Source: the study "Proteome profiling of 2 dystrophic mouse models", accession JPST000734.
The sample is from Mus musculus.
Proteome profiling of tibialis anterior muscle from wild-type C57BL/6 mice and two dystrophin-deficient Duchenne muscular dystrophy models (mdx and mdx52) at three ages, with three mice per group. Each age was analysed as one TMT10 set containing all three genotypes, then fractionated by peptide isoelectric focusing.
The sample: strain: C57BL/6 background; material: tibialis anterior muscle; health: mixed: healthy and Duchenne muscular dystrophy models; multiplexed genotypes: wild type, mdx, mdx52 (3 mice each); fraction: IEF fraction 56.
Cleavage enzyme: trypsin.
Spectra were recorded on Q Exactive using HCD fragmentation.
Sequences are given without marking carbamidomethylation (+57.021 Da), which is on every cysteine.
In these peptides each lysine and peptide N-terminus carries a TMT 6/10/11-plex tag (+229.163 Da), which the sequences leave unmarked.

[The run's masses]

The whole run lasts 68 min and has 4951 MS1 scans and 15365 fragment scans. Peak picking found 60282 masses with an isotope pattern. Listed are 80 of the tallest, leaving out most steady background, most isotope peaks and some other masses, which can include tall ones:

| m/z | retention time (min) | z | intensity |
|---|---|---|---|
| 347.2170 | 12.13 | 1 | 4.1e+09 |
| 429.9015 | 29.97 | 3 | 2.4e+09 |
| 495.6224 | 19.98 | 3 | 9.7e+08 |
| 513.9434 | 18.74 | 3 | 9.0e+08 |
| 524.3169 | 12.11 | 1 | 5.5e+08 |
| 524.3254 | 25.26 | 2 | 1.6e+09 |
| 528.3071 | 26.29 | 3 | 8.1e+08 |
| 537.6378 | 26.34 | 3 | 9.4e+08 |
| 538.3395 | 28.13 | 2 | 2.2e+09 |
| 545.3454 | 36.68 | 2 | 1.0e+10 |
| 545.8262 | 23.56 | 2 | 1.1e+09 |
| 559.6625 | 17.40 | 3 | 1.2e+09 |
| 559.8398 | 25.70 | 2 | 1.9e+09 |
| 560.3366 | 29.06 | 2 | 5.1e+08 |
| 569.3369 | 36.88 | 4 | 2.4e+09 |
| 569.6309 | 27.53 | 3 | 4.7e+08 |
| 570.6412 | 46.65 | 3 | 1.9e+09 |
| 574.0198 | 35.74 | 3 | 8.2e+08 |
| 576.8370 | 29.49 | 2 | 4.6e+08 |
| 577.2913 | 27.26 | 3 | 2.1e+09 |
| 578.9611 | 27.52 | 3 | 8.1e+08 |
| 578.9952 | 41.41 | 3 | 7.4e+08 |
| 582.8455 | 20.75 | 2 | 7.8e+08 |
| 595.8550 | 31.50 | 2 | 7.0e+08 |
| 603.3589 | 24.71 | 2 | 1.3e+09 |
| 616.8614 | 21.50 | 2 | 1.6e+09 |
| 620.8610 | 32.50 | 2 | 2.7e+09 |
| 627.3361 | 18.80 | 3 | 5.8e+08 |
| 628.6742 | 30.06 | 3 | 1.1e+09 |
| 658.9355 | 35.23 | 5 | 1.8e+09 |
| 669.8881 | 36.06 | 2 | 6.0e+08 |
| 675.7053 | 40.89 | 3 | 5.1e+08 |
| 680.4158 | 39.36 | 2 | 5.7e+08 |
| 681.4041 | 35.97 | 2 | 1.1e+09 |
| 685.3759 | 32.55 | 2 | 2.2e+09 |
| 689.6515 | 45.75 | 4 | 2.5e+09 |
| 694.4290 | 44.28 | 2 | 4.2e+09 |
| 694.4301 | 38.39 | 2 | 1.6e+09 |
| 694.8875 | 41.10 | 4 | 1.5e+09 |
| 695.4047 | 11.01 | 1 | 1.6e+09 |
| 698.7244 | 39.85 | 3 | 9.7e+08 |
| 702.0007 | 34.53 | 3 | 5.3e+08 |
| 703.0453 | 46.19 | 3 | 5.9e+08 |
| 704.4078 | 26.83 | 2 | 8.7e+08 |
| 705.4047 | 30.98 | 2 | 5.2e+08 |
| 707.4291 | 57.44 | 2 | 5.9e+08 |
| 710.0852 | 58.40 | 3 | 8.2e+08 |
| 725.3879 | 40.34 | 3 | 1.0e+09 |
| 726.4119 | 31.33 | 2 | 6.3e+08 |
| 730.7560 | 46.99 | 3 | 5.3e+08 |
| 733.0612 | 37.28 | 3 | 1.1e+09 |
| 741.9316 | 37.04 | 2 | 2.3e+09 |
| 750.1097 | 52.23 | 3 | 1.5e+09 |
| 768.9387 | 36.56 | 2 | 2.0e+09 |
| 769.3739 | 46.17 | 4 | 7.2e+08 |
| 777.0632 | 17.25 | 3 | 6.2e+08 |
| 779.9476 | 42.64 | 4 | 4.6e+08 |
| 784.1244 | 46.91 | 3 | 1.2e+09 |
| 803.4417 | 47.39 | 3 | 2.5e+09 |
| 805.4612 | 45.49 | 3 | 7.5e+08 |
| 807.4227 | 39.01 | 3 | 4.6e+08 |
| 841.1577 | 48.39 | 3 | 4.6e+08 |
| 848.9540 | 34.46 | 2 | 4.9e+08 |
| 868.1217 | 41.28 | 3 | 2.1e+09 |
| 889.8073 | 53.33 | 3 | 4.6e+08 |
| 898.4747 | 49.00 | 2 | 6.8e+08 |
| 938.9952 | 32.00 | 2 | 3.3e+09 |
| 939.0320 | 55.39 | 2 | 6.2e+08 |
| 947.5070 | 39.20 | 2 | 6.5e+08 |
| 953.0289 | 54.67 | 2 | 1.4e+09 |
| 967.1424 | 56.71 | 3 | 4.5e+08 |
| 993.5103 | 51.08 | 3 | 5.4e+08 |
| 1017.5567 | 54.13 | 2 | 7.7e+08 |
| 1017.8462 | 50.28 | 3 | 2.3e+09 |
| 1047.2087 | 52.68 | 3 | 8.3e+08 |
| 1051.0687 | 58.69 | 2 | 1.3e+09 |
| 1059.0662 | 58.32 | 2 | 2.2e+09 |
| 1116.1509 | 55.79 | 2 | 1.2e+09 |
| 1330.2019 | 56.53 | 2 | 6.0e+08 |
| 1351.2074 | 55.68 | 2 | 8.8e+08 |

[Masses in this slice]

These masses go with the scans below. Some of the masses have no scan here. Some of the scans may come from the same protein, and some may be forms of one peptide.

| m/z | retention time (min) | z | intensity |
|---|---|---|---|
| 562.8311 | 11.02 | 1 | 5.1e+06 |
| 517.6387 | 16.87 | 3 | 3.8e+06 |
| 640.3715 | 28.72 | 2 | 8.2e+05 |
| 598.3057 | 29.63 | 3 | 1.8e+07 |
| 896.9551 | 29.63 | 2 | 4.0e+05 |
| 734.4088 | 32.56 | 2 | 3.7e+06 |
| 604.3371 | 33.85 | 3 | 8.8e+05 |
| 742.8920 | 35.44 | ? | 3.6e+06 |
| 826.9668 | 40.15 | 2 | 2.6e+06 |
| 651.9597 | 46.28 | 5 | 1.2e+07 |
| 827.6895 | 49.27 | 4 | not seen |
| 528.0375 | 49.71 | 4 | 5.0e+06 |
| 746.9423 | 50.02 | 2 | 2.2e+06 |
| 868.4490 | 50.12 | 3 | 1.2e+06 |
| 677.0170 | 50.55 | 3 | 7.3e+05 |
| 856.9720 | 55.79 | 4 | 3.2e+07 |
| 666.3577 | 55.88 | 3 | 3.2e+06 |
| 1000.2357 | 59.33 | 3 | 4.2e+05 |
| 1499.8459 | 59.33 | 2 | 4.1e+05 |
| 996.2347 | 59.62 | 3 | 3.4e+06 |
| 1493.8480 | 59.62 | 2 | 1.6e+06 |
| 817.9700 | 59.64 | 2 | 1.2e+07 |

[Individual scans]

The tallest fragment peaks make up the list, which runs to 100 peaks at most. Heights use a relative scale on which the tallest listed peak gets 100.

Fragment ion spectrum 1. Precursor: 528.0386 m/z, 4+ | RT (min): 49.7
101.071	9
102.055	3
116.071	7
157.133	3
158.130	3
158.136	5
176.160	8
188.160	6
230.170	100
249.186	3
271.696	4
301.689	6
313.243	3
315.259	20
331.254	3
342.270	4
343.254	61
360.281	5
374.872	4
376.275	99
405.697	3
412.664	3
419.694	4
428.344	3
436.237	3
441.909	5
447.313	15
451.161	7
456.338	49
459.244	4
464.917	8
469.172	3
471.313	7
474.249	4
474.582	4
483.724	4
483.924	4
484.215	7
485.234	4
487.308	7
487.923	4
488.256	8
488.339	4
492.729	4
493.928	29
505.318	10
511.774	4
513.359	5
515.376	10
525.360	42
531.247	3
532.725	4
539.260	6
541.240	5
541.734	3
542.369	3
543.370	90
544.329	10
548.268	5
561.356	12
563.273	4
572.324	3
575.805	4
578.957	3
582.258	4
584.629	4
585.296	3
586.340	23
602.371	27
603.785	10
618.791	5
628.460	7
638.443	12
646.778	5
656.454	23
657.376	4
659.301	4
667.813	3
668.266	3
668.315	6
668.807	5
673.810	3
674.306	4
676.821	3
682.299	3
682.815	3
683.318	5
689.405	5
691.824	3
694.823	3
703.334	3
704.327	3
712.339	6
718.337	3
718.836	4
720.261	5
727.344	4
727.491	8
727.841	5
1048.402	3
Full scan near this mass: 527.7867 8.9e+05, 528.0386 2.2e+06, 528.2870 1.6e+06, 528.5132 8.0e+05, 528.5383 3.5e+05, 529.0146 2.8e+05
Assignment: ILSLAQEQVGNSPEK plus a potassium ion in place of a proton (+37.956 Da), site not determined (90%)
From: Complement C4-A (C4a, A0AAQ4VMX2) (or a close relative)
Peaks accounted for:
m/z 376.275: y1
m/z 505.318: y2
m/z 602.371: y3
m/z 301.689: y3++
m/z 689.405: y4
m/z 691.824: y10++
m/z 727.344: y11++
m/z 343.254: b1
m/z 456.338: b2
m/z 543.370: b3
m/z 656.454: b4
m/z 727.491: b5
m/z 487.308: y2-H2O
m/z 618.791: y9-H2O++
m/z 683.318: y10-NH3++
m/z 718.337: y11-H2O++
m/z 718.836: y11-NH3++
m/z 525.360: b3-H2O
m/z 638.443: b4-H2O
m/z 315.259: a1
m/z 428.344: a2
m/z 515.376: a3
m/z 628.460: a4
m/z 101.071: immonium Q
m/z 102.055: immonium E
m/z 230.170: tag ion
m/z 727.841: y11++ 13C

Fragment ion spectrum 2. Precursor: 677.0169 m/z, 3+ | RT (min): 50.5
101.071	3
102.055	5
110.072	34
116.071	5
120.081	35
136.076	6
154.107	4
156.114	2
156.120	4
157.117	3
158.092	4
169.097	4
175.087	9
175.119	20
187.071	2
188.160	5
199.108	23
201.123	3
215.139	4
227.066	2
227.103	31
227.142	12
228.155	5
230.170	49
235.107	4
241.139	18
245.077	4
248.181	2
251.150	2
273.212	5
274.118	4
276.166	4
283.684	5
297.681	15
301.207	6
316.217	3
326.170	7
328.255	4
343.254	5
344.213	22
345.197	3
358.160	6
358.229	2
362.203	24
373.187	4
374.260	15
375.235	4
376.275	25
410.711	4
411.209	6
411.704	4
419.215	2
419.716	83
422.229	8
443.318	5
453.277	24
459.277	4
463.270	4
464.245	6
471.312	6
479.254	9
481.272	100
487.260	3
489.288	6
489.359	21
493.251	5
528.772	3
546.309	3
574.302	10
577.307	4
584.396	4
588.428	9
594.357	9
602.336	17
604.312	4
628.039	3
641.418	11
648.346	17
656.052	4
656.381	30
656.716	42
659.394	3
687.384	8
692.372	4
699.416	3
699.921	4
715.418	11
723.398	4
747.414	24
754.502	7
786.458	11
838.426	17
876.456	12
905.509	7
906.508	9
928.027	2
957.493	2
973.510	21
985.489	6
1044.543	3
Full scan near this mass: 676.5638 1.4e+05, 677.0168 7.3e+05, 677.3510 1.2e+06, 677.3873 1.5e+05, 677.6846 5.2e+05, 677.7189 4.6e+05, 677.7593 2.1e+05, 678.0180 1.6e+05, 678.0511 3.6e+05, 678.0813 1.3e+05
Assignment: NHIEDFAPEVAW(ox)VTR (75%)
From: Bifunctional glutamate/proline--tRNA ligase (Eprs1, Q8CGC7), if the peptide is right
Peaks accounted for:
m/z 175.119: y1
m/z 276.166: y2
m/z 375.235: y3
m/z 577.307: y4
m/z 648.346: y5
m/z 747.414: y6
m/z 876.456: y7
m/z 973.510: y8
m/z 487.260: y8++
m/z 1044.543: y9
m/z 344.213: b1
m/z 481.272: b2
m/z 241.139: b2++
m/z 594.357: b3
m/z 297.681: b3++
m/z 723.398: b4
m/z 362.203: b4++
m/z 838.426: b5
m/z 419.716: b5++
m/z 985.489: b6
m/z 493.251: b6++
m/z 528.772: b7++
m/z 158.092: y1-NH3
m/z 464.245: b2-NH3
m/z 410.711: b5-H2O++
m/z 316.217: a1
m/z 453.277: a2
m/z 957.493: a6
m/z 169.097: int. AP
m/z 199.108: int. PE-CO
m/z 201.123: int. VT
m/z 227.066: int. ED-H2O
m/z 227.103: int. PE
m/z 245.077: int. ED
m/z 251.150: int. HI
m/z 274.118: int. AW(ox)
m/z 326.170: int. PEV
m/z 358.160: int. IED
m/z 373.187: int. VAW(ox)
m/z 102.055: immonium E
m/z 110.072: immonium H
m/z 120.081: immonium F
m/z 230.170: tag ion

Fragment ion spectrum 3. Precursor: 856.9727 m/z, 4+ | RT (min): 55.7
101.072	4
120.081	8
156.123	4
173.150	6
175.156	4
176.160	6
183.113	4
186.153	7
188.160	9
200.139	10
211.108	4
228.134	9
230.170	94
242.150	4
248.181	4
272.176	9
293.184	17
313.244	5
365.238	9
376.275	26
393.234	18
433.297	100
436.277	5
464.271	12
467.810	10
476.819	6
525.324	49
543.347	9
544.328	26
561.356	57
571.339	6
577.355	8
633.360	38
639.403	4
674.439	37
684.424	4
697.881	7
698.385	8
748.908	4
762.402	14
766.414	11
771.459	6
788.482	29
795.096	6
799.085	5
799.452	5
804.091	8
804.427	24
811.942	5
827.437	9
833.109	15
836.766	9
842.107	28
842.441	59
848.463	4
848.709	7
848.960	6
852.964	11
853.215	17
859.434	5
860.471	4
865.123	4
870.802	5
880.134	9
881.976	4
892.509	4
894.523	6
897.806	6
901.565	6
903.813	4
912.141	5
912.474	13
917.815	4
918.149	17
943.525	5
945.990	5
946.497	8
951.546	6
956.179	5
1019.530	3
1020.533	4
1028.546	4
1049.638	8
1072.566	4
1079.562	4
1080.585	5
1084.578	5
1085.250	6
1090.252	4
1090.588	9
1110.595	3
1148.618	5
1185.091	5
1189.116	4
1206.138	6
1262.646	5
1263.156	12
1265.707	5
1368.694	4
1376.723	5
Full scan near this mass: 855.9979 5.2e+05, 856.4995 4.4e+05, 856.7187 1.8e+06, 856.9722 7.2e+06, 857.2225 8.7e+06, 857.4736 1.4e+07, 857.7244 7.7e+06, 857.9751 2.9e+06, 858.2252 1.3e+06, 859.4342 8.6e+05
Assignment: YALKDTDEEVREFLQNNLNLQGK (99%)
From: Ryanodine receptor 1 (Ryr1, E9PZQ0)
Peaks accounted for:
m/z 376.275: y1
m/z 433.297: y2
m/z 561.356: y3
m/z 674.439: y4
m/z 788.482: y5
m/z 901.565: y6
m/z 951.546: y14++
m/z 1080.585: y16++
m/z 393.234: b1
m/z 464.271: b2
m/z 577.355: b3
m/z 467.810: b4++
m/z 1049.638: b5
m/z 525.324: b5++
m/z 1265.707: b7
m/z 633.360: b7++
m/z 697.881: b8++
m/z 762.402: b9++
m/z 811.942: b10++
m/z 1084.578: b14++
m/z 1148.618: b15++
m/z 804.091: b16+++
m/z 1262.646: b17++
m/z 842.107: b17+++
m/z 917.815: b19+++
m/z 543.347: y3-H2O
m/z 544.328: y3-NH3
m/z 771.459: y5-NH3
m/z 945.990: b12-NH3++
m/z 1019.530: b13-NH3++
m/z 365.238: a1
m/z 436.277: a2
m/z 200.139: int. NL-CO
m/z 228.134: int. NL
m/z 242.150: int. LQ
m/z 101.072: immonium Q
m/z 120.081: immonium F
m/z 230.170: tag ion
m/z 698.385: b8++ 13C
m/z 842.441: b17+++ 13C
m/z 946.497: b12-NH3++ 13C
m/z 1263.156: b17++ 13C

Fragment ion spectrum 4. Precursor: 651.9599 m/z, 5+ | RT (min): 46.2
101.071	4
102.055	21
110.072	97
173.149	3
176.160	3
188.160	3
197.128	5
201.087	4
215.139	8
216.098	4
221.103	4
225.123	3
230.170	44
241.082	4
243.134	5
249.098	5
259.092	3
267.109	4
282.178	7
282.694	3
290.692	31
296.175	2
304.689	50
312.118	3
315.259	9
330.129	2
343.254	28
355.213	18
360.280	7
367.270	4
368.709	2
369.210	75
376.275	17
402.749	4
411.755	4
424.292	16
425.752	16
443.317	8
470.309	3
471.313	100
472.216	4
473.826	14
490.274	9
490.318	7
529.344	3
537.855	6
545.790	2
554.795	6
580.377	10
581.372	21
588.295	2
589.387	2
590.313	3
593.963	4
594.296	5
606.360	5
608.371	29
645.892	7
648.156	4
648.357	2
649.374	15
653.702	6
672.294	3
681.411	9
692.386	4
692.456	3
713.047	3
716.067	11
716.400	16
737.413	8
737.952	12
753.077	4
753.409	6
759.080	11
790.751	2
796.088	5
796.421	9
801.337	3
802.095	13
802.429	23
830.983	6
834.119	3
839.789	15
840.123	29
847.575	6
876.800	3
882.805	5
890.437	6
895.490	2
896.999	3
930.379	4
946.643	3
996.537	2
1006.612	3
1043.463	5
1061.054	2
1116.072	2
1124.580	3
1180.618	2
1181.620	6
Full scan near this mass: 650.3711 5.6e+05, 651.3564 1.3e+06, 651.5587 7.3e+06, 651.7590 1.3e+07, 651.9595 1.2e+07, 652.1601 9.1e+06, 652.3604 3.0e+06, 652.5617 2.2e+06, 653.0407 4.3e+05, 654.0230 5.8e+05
Assignment: unknown

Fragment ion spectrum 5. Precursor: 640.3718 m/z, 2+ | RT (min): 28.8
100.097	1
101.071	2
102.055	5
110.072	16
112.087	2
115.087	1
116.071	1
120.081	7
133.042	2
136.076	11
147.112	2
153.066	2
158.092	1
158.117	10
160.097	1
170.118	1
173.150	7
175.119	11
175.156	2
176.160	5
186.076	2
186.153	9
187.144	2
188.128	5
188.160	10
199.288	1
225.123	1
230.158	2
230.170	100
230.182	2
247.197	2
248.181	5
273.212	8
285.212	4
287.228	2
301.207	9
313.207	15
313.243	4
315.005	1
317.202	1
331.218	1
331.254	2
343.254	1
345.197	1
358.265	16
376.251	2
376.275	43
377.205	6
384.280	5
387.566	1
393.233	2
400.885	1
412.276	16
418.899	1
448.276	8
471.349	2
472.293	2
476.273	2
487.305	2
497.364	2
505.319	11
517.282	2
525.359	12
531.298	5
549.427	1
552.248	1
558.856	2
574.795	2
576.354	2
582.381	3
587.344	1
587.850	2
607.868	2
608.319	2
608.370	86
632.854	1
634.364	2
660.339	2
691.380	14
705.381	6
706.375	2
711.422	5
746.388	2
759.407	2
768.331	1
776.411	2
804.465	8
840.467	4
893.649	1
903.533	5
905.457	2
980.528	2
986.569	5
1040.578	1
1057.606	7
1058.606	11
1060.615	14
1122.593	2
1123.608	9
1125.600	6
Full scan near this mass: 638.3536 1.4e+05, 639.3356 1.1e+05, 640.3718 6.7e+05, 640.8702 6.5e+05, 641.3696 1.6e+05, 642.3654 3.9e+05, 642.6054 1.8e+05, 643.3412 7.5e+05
Assignment: M(ox)VIGEEK (99%)
From: Phosphatidate cytidylyltransferase, mitochondrial (Tamm41, Q3TUH1)
Peaks accounted for:
m/z 376.275: y1
m/z 505.319: y2
m/z 634.364: y3
m/z 691.380: y4
m/z 804.465: y5
m/z 903.533: y6
m/z 377.205: b1
m/z 476.273: b2
m/z 358.265: y1-H2O
m/z 487.305: y2-H2O
m/z 412.276: b2-CH4SO
m/z 525.359: b3-CH4SO
m/z 582.381: b4-CH4SO
m/z 711.422: b5-CH4SO
m/z 840.467: b6-CH4SO
m/z 448.276: a2
m/z 608.370: precursor-CH4SO++
m/z 102.055: immonium E
m/z 230.170: tag ion

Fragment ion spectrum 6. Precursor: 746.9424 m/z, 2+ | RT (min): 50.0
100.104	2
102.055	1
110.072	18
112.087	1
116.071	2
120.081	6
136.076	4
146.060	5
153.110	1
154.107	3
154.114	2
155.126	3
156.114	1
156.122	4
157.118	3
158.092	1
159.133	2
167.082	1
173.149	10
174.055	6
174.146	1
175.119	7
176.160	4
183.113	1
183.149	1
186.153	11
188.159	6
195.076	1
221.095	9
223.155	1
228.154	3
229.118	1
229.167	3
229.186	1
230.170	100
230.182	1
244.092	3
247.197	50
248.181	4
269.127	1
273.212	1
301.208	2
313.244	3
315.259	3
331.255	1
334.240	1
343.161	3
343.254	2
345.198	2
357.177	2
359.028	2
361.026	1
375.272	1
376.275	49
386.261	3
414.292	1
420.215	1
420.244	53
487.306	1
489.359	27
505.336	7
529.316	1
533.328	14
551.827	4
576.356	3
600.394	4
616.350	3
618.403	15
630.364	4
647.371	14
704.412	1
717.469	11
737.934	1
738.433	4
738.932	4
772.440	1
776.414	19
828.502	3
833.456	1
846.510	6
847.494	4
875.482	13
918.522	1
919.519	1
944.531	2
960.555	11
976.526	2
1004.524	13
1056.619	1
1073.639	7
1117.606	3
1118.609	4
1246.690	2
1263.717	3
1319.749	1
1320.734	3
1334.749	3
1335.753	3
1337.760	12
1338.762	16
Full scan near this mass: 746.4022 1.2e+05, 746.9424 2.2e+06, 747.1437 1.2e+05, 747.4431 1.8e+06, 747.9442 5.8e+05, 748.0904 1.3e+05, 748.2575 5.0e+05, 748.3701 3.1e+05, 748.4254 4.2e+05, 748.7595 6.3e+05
Assignment: W(kyn)LNEVELK (90%)
From: Dystrophin (Dmd, P11531)
Peaks accounted for:
m/z 376.275: y1
m/z 489.359: y2
m/z 618.403: y3
m/z 717.469: y4
m/z 846.510: y5
m/z 960.555: y6
m/z 1073.639: y7
m/z 420.244: b1
m/z 533.328: b2
m/z 647.371: b3
m/z 776.414: b4
m/z 875.482: b5
m/z 1004.524: b6
m/z 1117.606: b7
m/z 600.394: y3-H2O
m/z 828.502: y5-H2O
m/z 1056.619: y7-NH3
m/z 505.336: a2
m/z 976.526: a6
m/z 737.934: precursor-H2O++
m/z 738.433: precursor-NH3++
m/z 229.118: int. EV
m/z 244.092: int. NE
m/z 343.161: int. NEV
m/z 357.177: int. LNE
m/z 102.055: immonium E
m/z 230.170: tag ion
m/z 738.932: precursor-NH3++ 13C
m/z 1118.609: b7 13C

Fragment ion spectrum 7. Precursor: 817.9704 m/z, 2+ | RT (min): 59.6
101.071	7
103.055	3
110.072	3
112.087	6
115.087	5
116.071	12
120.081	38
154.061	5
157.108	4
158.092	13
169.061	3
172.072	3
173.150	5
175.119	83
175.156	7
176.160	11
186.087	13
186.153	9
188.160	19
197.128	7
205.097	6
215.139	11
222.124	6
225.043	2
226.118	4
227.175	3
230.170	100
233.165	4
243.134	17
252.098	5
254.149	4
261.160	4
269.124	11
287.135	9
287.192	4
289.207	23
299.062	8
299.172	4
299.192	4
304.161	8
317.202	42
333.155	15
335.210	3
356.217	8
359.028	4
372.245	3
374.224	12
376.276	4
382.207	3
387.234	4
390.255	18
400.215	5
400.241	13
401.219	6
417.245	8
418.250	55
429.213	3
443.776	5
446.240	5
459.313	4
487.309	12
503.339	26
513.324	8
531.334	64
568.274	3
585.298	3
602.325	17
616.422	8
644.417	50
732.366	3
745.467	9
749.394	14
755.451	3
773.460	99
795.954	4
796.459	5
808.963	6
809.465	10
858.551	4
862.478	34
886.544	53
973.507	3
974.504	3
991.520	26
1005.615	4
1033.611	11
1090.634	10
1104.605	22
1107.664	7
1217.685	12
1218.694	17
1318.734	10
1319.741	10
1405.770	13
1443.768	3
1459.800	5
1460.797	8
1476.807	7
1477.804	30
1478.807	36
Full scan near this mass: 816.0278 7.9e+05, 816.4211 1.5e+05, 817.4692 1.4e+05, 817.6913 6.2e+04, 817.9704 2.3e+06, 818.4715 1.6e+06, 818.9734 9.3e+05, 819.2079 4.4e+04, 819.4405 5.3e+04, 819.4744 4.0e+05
Assignment: STLLELFGQIER (99%)
From: WD repeat-containing protein 37 (Wdr37, Q8CBE3)
Peaks accounted for:
m/z 175.119: y1
m/z 304.161: y2
m/z 417.245: y3
m/z 602.325: y5
m/z 749.394: y6
m/z 862.478: y7
m/z 991.520: y8
m/z 1104.605: y9
m/z 1217.685: y10
m/z 1318.734: y11
m/z 317.202: b1
m/z 418.250: b2
m/z 531.334: b3
m/z 644.417: b4
m/z 773.460: b5
m/z 886.544: b6
m/z 1033.611: b7
m/z 1090.634: b8
m/z 1218.694: b9
m/z 157.108: y1-H2O
m/z 158.092: y1-NH3
m/z 287.135: y2-NH3
m/z 400.215: y3-NH3
m/z 585.298: y5-NH3
m/z 732.366: y6-NH3
m/z 973.507: y8-H2O
m/z 400.241: b2-H2O
m/z 513.324: b3-H2O
m/z 755.451: b5-H2O
m/z 289.207: a1
m/z 390.255: a2
m/z 503.339: a3
m/z 616.422: a4
m/z 745.467: a5
m/z 858.551: a6
m/z 1005.615: a7
m/z 808.963: precursor-H2O++
m/z 186.087: int. GQ
m/z 197.128: int. TL-H2O
m/z 205.097: int. FG
m/z 215.139: int. TL
m/z 227.175: int. LL
m/z 233.165: int. LF-CO
m/z 243.134: int. LE
m/z 261.160: int. LF
m/z 299.172: int. GQI
m/z 333.155: int. FGQ
m/z 356.217: int. LLE
m/z 446.240: int. LFGQ
m/z 101.071: immonium Q
m/z 112.087: immonium R-NH3
m/z 120.081: immonium F
m/z 230.170: tag ion
m/z 809.465: precursor-H2O++ 13C
m/z 974.504: y8-H2O 13C
m/z 1319.741: y11 13C

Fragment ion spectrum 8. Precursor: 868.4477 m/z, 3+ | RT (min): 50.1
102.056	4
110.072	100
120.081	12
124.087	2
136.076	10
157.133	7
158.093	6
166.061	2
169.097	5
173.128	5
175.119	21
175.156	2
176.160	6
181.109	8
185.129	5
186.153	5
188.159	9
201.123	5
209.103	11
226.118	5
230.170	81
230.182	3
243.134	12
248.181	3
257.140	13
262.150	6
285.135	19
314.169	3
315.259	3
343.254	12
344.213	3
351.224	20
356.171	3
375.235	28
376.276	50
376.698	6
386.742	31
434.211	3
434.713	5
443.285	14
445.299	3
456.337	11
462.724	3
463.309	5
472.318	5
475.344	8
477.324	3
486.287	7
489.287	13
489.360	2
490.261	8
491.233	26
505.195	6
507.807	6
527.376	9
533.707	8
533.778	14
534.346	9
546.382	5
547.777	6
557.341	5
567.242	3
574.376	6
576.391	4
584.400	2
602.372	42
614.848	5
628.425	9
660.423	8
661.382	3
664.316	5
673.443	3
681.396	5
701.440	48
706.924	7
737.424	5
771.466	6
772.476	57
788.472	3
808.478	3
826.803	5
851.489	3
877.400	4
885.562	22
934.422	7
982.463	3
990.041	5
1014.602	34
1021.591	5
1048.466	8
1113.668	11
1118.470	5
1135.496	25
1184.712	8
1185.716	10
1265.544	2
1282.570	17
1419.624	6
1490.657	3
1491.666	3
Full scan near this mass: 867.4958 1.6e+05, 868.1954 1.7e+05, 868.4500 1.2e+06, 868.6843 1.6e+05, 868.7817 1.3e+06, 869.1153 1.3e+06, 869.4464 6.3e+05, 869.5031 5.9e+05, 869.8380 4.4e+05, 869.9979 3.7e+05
Assignment: TGTIVALEVAHFSNGGNSEDLSR (99%)
From: Xanthine dehydrogenase/oxidase (Xdh, Q00519)
Peaks accounted for:
m/z 175.119: y1
m/z 262.150: y2
m/z 375.235: y3
m/z 490.261: y4
m/z 877.400: y8
m/z 934.422: y9
m/z 1048.466: y10
m/z 1135.496: y11
m/z 1282.570: y12
m/z 1419.624: y13
m/z 1490.657: y14
m/z 489.287: b3
m/z 602.372: b4
m/z 701.440: b5
m/z 772.476: b6
m/z 885.562: b7
m/z 1014.602: b8
m/z 1113.668: b9
m/z 1184.712: b10
m/z 661.382: b11++
m/z 158.093: y1-NH3
m/z 1118.470: y11-NH3
m/z 1265.544: y12-NH3
m/z 574.376: a4
m/z 673.443: a5
m/z 157.133: int. AL-CO
m/z 173.128: int. LS-CO
m/z 181.109: int. AH-CO
m/z 185.129: int. AL
m/z 201.123: int. LS
m/z 209.103: int. AH
m/z 243.134: int. LE
m/z 257.140: int. HF-CO
m/z 285.135: int. HF
m/z 314.169: int. ALE
m/z 356.171: int. AHF
m/z 102.056: immonium E
m/z 110.072: immonium H
m/z 120.081: immonium F
m/z 230.170: tag ion
m/z 1185.716: b10 13C
m/z 1491.666: y14 13C

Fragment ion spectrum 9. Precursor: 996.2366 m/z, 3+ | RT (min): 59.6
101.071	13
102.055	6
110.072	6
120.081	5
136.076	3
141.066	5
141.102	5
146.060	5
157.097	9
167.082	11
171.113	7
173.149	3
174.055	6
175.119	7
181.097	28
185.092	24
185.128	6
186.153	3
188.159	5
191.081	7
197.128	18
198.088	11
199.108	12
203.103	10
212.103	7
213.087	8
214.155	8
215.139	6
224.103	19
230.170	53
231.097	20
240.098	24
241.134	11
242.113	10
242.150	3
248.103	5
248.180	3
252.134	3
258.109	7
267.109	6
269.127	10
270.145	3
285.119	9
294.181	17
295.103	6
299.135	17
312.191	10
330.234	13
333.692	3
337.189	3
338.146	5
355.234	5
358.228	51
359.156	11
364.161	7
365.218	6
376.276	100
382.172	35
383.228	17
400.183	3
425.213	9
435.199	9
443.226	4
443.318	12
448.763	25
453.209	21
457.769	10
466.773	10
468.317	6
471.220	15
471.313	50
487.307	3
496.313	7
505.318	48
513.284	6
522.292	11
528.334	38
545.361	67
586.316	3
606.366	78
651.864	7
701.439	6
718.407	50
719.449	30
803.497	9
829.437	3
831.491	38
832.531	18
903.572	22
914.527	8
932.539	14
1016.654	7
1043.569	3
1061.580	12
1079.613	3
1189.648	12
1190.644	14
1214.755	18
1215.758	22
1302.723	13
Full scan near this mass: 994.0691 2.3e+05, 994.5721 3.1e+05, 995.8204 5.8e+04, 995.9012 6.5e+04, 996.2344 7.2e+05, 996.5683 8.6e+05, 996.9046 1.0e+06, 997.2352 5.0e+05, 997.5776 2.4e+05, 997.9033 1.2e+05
Assignment: QIGW(kyn)LTEQLPSGGTAPTLALLTEK (90%)
From: Alpha-1-syntrophin (Snta1, Q61234)
Peaks accounted for:
m/z 376.276: y1
m/z 505.318: y2
m/z 606.366: y3
m/z 719.449: y4
m/z 832.531: y5
m/z 903.572: y6
m/z 1016.654: y7
m/z 1214.755: y9
m/z 358.228: b1
m/z 471.313: b2
m/z 528.334: b3
m/z 718.407: b4
m/z 831.491: b5
m/z 932.539: b6
m/z 1061.580: b7
m/z 1189.648: b8
m/z 1302.723: b9
m/z 487.307: y2-H2O
m/z 701.439: y4-H2O
m/z 914.527: b6-H2O
m/z 1043.569: b7-H2O
m/z 330.234: a1
m/z 443.318: a2
m/z 803.497: a5
m/z 157.097: int. PS-CO
m/z 167.082: int. PS-H2O
m/z 171.113: int. IG
m/z 181.097: int. PT-H2O
m/z 185.092: int. PS
m/z 185.128: int. LA
m/z 197.128: int. LT-H2O
m/z 199.108: int. PT
m/z 203.103: int. TE-CO
m/z 213.087: int. TE-H2O
m/z 214.155: int. QL-CO
m/z 215.139: int. LT
m/z 224.103: int. PSG-H2O
m/z 231.097: int. TE
m/z 240.098: int. EQ-H2O
m/z 242.113: int. PSG
m/z 242.150: int. QL
m/z 248.103: int. GW(kyn)
m/z 252.134: int. TAP-H2O
m/z 258.109: int. EQ
m/z 270.145: int. TAP
m/z 294.181: int. PTL-H2O
m/z 299.135: int. PSGG
m/z 312.191: int. PTL
m/z 359.156: int. TEQ
m/z 383.228: int. APTL
m/z 400.183: int. PSGGT
m/z 471.220: int. PSGGTA
m/z 496.313: int. PTLAL
m/z 101.071: immonium Q
m/z 102.055: immonium E
m/z 230.170: tag ion
m/z 1190.644: b8 13C
m/z 1215.758: y9 13C

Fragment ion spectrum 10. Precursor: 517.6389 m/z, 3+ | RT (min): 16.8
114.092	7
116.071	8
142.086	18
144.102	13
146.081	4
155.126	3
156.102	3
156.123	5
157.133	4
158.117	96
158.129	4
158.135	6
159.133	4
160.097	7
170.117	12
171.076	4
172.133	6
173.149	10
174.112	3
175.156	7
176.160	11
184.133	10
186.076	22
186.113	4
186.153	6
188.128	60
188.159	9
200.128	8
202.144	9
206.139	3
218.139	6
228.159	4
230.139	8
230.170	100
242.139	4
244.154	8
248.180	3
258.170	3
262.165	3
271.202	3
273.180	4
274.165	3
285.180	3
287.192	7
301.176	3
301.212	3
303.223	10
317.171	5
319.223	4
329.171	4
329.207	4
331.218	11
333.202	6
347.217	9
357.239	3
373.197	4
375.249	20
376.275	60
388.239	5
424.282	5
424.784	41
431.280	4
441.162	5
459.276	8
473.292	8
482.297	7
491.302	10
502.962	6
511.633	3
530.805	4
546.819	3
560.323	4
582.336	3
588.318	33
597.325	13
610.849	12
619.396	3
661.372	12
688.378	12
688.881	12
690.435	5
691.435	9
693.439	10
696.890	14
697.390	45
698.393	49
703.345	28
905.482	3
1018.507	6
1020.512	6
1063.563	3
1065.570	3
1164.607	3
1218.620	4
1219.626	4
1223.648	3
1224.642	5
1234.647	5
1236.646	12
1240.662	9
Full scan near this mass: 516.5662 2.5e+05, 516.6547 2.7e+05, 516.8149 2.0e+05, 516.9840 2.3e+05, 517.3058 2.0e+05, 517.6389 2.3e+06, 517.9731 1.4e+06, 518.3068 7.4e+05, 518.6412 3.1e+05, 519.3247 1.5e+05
Assignment: TGAEDKDK (99%)
From: Bifunctional glutamate/proline--tRNA ligase (Eprs1, Q8CGC7)
Peaks accounted for:
m/z 376.275: y1
m/z 491.302: y2
m/z 424.784: y3++
m/z 482.297: y4++
m/z 546.819: y5++
m/z 582.336: y6++
m/z 610.849: y7++
m/z 331.218: b1
m/z 388.239: b2
m/z 459.276: b3
m/z 588.318: b4
m/z 703.345: b5
m/z 530.805: b6++
m/z 473.292: y2-H2O
m/z 303.223: a1
m/z 431.280: a3
m/z 560.323: a4
m/z 511.633: precursor-H2O+++
m/z 230.170: tag ion

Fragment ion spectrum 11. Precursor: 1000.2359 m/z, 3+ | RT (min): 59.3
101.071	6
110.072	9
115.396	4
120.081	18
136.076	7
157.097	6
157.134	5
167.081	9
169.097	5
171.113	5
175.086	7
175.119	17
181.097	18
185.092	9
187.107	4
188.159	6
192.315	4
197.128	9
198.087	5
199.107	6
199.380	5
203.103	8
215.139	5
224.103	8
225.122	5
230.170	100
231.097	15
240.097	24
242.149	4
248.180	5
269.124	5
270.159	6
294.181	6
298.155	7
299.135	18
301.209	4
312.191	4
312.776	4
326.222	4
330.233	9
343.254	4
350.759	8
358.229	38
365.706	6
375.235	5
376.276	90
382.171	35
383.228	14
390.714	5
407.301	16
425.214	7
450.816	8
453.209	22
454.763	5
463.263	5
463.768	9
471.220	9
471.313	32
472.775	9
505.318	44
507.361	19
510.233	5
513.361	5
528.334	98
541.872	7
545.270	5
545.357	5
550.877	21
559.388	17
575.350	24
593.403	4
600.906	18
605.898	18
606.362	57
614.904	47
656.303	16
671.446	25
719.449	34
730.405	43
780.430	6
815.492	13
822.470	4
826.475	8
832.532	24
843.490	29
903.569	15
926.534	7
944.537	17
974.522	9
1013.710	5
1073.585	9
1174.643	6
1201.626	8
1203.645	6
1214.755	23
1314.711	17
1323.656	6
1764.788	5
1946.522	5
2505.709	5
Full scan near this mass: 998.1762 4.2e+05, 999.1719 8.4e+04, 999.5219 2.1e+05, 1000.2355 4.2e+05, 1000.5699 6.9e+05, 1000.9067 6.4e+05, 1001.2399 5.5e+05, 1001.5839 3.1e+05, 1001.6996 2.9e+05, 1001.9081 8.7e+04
Relative to scan 9, this peptide measures about 12.00 Da heavier. Recurring here: scan 9's b3, y1, y2, y3, y4, y5, y6 and y9. Shifted by that mass: that scan's b4 to 730.405, b5 to 843.490, b6 to 944.537, b7 to 1073.585, b9 to 1314.711.
Assignment: QIGW(ox)LTEQLPSGGTAPTLALLTEK (90%)
From: Alpha-1-syntrophin (Snta1, Q61234)
Peaks accounted for:
m/z 376.276: y1
m/z 505.318: y2
m/z 606.362: y3
m/z 719.449: y4
m/z 832.532: y5
m/z 903.569: y6
m/z 1214.755: y9
m/z 358.229: b1
m/z 471.313: b2
m/z 528.334: b3
m/z 730.405: b4
m/z 843.490: b5
m/z 944.537: b6
m/z 1073.585: b7
m/z 1314.711: b9
m/z 926.534: b6-H2O
m/z 330.233: a1
m/z 815.492: a5
m/z 157.097: int. PS-CO
m/z 167.081: int. PS-H2O
m/z 169.097: int. AP
m/z 171.113: int. IG
m/z 181.097: int. PT-H2O
m/z 185.092: int. PS
m/z 197.128: int. LT-H2O
m/z 199.107: int. PT
m/z 203.103: int. TE-CO
m/z 215.139: int. LT
m/z 231.097: int. TE
m/z 242.149: int. QL
m/z 294.181: int. PTL-H2O
m/z 299.135: int. PSGG
m/z 312.191: int. PTL
m/z 383.228: int. APTL
m/z 471.220: int. PSGGTA
m/z 101.071: immonium Q
m/z 230.170: tag ion

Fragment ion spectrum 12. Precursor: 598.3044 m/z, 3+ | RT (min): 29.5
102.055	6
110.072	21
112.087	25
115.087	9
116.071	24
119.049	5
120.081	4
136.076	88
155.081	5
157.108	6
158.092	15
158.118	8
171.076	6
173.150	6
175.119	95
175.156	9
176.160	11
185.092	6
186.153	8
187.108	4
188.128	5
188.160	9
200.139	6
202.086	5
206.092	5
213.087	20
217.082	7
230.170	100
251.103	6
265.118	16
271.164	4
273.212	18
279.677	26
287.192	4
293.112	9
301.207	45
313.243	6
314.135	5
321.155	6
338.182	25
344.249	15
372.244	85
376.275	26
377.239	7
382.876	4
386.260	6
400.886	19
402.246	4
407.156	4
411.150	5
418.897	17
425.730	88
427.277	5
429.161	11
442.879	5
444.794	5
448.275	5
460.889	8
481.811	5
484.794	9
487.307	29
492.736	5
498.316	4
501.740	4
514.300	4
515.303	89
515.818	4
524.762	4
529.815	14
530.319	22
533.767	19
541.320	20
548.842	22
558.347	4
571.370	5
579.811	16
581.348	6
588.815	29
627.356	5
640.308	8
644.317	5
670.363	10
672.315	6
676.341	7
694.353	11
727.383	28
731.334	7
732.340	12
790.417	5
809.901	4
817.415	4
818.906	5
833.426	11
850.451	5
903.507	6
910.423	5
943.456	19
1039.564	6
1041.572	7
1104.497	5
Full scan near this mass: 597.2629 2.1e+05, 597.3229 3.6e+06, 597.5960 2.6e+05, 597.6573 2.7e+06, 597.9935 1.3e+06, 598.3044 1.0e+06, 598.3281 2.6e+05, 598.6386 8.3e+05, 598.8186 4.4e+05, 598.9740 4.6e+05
Assignment: AAE(me)PDTDYENLRR (90%)
From: Ryanodine receptor 1 (Ryr1, E9PZQ0)
Peaks accounted for:
m/z 175.119: y1
m/z 558.347: y4
m/z 279.677: y4++
m/z 850.451: y6
m/z 425.730: y6++
m/z 533.767: y8++
m/z 301.207: b1
m/z 372.244: b2
m/z 515.303: b3
m/z 727.383: b5
m/z 943.456: b7
m/z 809.901: b12++
m/z 157.108: y1-H2O
m/z 158.092: y1-NH3
m/z 427.277: y3-NH3
m/z 541.320: y4-NH3
m/z 271.164: y4-NH3++
m/z 670.363: y5-NH3
m/z 833.426: y6-NH3
m/z 524.762: y8-H2O++
m/z 273.212: a1
m/z 344.249: a2
m/z 487.307: a3
m/z 185.092: int. PD-CO
m/z 213.087: int. PD
m/z 217.082: int. DT
m/z 265.118: int. YE-CO
m/z 293.112: int. YE
m/z 314.135: int. PDT
m/z 407.156: int. YEN
m/z 429.161: int. PDTD
m/z 102.055: immonium E
m/z 112.087: immonium R-NH3
m/z 136.076: immonium Y
m/z 230.170: tag ion

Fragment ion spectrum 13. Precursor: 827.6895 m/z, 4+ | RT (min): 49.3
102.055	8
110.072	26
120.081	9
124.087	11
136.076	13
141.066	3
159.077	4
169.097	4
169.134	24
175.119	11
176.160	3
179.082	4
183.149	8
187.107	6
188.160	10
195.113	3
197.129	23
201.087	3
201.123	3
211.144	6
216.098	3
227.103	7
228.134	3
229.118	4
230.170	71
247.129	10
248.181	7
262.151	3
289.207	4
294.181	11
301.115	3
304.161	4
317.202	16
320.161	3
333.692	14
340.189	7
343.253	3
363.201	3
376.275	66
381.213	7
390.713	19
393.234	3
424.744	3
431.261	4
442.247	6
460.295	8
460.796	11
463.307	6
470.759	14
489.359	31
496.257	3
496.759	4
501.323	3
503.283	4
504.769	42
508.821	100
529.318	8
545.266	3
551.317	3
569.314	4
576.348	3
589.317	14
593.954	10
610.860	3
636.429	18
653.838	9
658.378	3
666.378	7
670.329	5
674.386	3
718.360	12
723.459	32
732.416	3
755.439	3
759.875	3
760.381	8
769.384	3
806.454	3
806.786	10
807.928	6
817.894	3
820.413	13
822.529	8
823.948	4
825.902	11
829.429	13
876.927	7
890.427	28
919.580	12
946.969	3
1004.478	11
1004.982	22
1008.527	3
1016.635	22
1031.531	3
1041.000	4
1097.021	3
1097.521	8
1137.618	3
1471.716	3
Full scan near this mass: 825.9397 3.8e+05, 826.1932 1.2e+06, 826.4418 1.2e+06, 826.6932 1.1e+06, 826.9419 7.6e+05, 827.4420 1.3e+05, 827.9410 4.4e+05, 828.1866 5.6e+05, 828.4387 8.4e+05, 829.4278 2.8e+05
Assignment: SPHQNRLDEETNELDANVPPVSFLK (99%)
From: Phosphatidylcholine translocator ABCB4 (Abcb4, P21440)
Peaks accounted for:
m/z 376.275: y1
m/z 489.359: y2
m/z 636.429: y3
m/z 723.459: y4
m/z 822.529: y5
m/z 919.580: y6
m/z 460.295: y6++
m/z 1016.635: y7
m/z 508.821: y7++
m/z 317.202: b1
m/z 551.317: b3
m/z 340.189: b4++
m/z 589.317: b8++
m/z 653.838: b9++
m/z 718.360: b10++
m/z 825.902: b12++
m/z 890.427: b13++
m/z 593.954: b13+++
m/z 946.969: b14++
m/z 1004.478: b15++
m/z 1097.021: b17++
m/z 759.875: b11-H2O++
m/z 289.207: a1
m/z 169.097: int. VS-H2O
m/z 169.134: int. VP-CO
m/z 187.107: int. VS
m/z 195.113: int. PP
m/z 197.129: int. VP
m/z 201.123: int. LD-CO
m/z 216.098: int. TN
m/z 229.118: int. LD
m/z 294.181: int. VPP
m/z 301.115: int. DAN
m/z 381.213: int. PPVS
m/z 102.055: immonium E
m/z 110.072: immonium H
m/z 120.081: immonium F
m/z 230.170: tag ion
m/z 1004.982: b15++ 13C
m/z 1097.521: b17++ 13C

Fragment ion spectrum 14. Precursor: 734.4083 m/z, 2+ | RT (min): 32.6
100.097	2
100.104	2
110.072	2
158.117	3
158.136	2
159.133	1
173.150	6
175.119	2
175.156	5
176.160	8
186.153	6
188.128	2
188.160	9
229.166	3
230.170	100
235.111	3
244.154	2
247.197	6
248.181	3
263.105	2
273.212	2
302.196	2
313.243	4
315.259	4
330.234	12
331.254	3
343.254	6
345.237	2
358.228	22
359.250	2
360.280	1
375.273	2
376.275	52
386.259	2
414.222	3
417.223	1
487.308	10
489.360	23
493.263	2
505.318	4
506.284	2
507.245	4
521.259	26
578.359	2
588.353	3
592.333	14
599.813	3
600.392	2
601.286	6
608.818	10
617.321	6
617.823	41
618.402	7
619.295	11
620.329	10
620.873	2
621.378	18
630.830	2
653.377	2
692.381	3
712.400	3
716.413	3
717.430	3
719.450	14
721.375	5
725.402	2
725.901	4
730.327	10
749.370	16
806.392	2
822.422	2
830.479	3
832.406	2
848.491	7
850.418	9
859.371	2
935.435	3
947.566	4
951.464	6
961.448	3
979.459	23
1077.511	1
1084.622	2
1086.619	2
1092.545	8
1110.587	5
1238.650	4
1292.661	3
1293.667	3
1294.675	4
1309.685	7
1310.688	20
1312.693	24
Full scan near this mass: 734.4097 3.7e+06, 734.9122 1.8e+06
Assignment: QM(diox)VETELK (90%)
From: 14-3-3 protein epsilon (Ywhae, P62259)
Peaks accounted for:
m/z 376.275: y1
m/z 489.360: y2
m/z 618.402: y3
m/z 719.450: y4
m/z 848.491: y5
m/z 947.566: y6
m/z 1110.587: y7
m/z 358.228: b1
m/z 521.259: b2
m/z 620.329: b3
m/z 749.370: b4
m/z 850.418: b5
m/z 979.459: b6
m/z 1092.545: b7
m/z 359.250: y1-NH3
m/z 600.392: y3-H2O
m/z 830.479: y5-H2O
m/z 832.406: b5-H2O
m/z 961.448: b6-H2O
m/z 330.234: a1
m/z 493.263: a2
m/z 592.333: a3
m/z 721.375: a4
m/z 822.422: a5
m/z 951.464: a6
m/z 725.402: precursor-H2O++
m/z 725.901: precursor-NH3++
m/z 230.170: tag ion

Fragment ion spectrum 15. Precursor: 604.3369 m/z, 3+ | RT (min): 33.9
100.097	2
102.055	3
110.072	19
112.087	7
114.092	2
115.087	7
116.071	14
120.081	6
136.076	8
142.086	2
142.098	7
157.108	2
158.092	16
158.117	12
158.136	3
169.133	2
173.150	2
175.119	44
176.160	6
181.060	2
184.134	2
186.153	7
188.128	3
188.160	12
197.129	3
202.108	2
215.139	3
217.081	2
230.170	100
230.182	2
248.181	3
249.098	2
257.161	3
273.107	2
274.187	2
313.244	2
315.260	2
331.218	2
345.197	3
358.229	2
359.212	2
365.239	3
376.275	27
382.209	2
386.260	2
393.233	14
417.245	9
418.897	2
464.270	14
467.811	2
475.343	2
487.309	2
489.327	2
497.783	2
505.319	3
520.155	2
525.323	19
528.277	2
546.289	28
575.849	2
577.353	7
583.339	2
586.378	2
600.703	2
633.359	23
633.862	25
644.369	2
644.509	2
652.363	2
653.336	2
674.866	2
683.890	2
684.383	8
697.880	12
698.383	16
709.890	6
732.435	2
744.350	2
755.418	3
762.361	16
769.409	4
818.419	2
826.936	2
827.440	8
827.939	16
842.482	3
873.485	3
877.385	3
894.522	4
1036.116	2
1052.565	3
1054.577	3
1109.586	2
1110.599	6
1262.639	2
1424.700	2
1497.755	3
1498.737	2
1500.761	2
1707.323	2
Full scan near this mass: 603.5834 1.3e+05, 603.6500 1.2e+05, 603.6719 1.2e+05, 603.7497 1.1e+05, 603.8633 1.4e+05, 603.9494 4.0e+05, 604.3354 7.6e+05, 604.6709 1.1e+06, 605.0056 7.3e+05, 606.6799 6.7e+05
Relative to scan 3, this peptide measures about 1613.87 Da lighter. The peaks in common include scan 3's b1, b2, b3, b4++, b5++, b7++ and b8++.
Assignment: YALKDTDEE(me)VR (90%)
From: Ryanodine receptor 1 (Ryr1, E9PZQ0)
Peaks accounted for:
m/z 175.119: y1
m/z 274.187: y2
m/z 417.245: y3
m/z 546.289: y4
m/z 762.361: y6
m/z 877.385: y7
m/z 709.890: y10++
m/z 393.233: b1
m/z 464.270: b2
m/z 577.353: b3
m/z 467.811: b4++
m/z 525.323: b5++
m/z 575.849: b6++
m/z 633.359: b7++
m/z 697.880: b8++
m/z 769.409: b9++
m/z 157.108: y1-H2O
m/z 158.092: y1-NH3
m/z 257.161: y2-NH3
m/z 528.277: y4-H2O
m/z 744.350: y6-H2O
m/z 365.239: a1
m/z 586.378: int. LKD
m/z 102.055: immonium E
m/z 112.087: immonium R-NH3
m/z 136.076: immonium Y
m/z 230.170: tag ion
m/z 633.862: b7++ 13C
m/z 698.383: b8++ 13C

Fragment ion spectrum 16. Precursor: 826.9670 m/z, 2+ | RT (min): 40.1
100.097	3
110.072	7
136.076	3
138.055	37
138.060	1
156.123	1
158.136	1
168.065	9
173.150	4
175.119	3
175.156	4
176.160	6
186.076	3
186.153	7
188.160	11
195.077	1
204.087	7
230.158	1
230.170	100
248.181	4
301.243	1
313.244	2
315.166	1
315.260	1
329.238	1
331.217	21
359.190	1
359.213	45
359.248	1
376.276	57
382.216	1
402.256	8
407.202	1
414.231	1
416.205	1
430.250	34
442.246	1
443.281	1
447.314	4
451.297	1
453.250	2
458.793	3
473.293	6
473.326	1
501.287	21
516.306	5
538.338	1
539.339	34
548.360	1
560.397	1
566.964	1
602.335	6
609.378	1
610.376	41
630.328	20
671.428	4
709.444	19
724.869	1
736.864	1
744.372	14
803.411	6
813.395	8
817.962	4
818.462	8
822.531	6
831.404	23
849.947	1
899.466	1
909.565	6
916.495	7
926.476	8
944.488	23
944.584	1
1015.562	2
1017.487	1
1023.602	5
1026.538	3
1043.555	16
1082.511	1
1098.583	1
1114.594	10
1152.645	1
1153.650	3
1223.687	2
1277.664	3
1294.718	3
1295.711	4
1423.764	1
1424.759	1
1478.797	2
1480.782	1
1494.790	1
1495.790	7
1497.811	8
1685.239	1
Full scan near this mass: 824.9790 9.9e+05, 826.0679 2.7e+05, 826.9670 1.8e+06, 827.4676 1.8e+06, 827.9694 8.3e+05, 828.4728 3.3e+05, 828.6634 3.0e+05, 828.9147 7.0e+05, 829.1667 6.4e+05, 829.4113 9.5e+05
Assignment: EAAENSLVAYK (99%)
From: 14-3-3 protein epsilon (Ywhae, P62259)
Peaks accounted for:
m/z 376.276: y1
m/z 539.339: y2
m/z 610.376: y3
m/z 709.444: y4
m/z 822.531: y5
m/z 909.565: y6
m/z 1023.602: y7
m/z 1152.645: y8
m/z 1223.687: y9
m/z 1294.718: y10
m/z 359.213: b1
m/z 430.250: b2
m/z 501.287: b3
m/z 630.328: b4
m/z 744.372: b5
m/z 831.404: b6
m/z 944.488: b7
m/z 1043.555: b8
m/z 1114.594: b9
m/z 1277.664: b10
m/z 359.248: y1-NH3
m/z 813.395: b6-H2O
m/z 926.476: b7-H2O
m/z 1026.538: b8-NH3
m/z 331.217: a1
m/z 402.256: a2
m/z 473.293: a3
m/z 602.335: a4
m/z 803.411: a6
m/z 916.495: a7
m/z 1015.562: a8
m/z 817.962: precursor-H2O++
m/z 315.166: int. NSL
m/z 414.231: int. NSLV
m/z 136.076: immonium Y
m/z 230.170: tag ion
m/z 1295.711: y10 13C

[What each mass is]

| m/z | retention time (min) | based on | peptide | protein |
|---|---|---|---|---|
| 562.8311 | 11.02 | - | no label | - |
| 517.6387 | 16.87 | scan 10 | TGAEDKDK | Eprs1 |
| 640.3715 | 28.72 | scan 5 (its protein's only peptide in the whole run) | M(ox)VIGEEK | Tamm41 (rests on one peptide) |
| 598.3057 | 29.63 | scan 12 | AAE(me)PDTDYENLRR | Ryr1 |
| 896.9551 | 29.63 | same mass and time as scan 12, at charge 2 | AAE(me)PDTDYENLRR | Ryr1 |
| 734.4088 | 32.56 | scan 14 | QM(diox)VETELK | Ywhae |
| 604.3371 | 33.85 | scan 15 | YALKDTDEE(me)VR | Ryr1 |
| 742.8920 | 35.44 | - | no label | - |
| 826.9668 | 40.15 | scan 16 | EAAENSLVAYK | Ywhae |
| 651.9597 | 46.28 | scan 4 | no label | - |
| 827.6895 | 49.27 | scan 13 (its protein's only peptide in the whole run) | SPHQNRLDEETNELDANVPPVSFLK | Abcb4 (rests on one peptide) |
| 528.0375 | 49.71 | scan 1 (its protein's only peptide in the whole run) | ILSLAQEQVGNSPEK + a potassium ion in place of a proton (+37.956 Da) (site open) | C4a (or a close relative) (rests on one peptide) |
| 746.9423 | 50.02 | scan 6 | W(kyn)LNEVELK | Dmd |
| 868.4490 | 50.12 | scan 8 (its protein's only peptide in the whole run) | TGTIVALEVAHFSNGGNSEDLSR | Xdh (rests on one peptide) |
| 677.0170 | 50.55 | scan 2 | NHIEDFAPEVAW(ox)VTR (uncertain) | Eprs1, if the peptide is right |
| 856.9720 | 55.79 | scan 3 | YALKDTDEEVREFLQNNLNLQGK | Ryr1 |
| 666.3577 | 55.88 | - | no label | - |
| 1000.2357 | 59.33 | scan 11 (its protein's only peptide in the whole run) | QIGW(ox)LTEQLPSGGTAPTLALLTEK | Snta1 (rests on one peptide) |
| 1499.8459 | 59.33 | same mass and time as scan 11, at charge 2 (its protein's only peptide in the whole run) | QIGW(ox)LTEQLPSGGTAPTLALLTEK | Snta1 (rests on one peptide) |
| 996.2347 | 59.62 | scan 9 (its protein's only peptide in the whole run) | QIGW(kyn)LTEQLPSGGTAPTLALLTEK | Snta1 (rests on one peptide) |
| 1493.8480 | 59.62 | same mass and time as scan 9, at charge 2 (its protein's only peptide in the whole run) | QIGW(kyn)LTEQLPSGGTAPTLALLTEK | Snta1 (rests on one peptide) |
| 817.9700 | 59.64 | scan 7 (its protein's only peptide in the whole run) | STLLELFGQIER | Wdr37 (rests on one peptide) |

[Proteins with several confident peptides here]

- Scans 3, 12 and 15: 3 peptides of Ryanodine receptor 1 (Ryr1, E9PZQ0). These scans cover residues 1326-1338 and 3541-3563 of its 5035 residues.
- Scans 14 and 16: 2 peptides of 14-3-3 protein epsilon (Ywhae, P62259). These scans cover residues 87-94 and 143-153 of its 255 residues.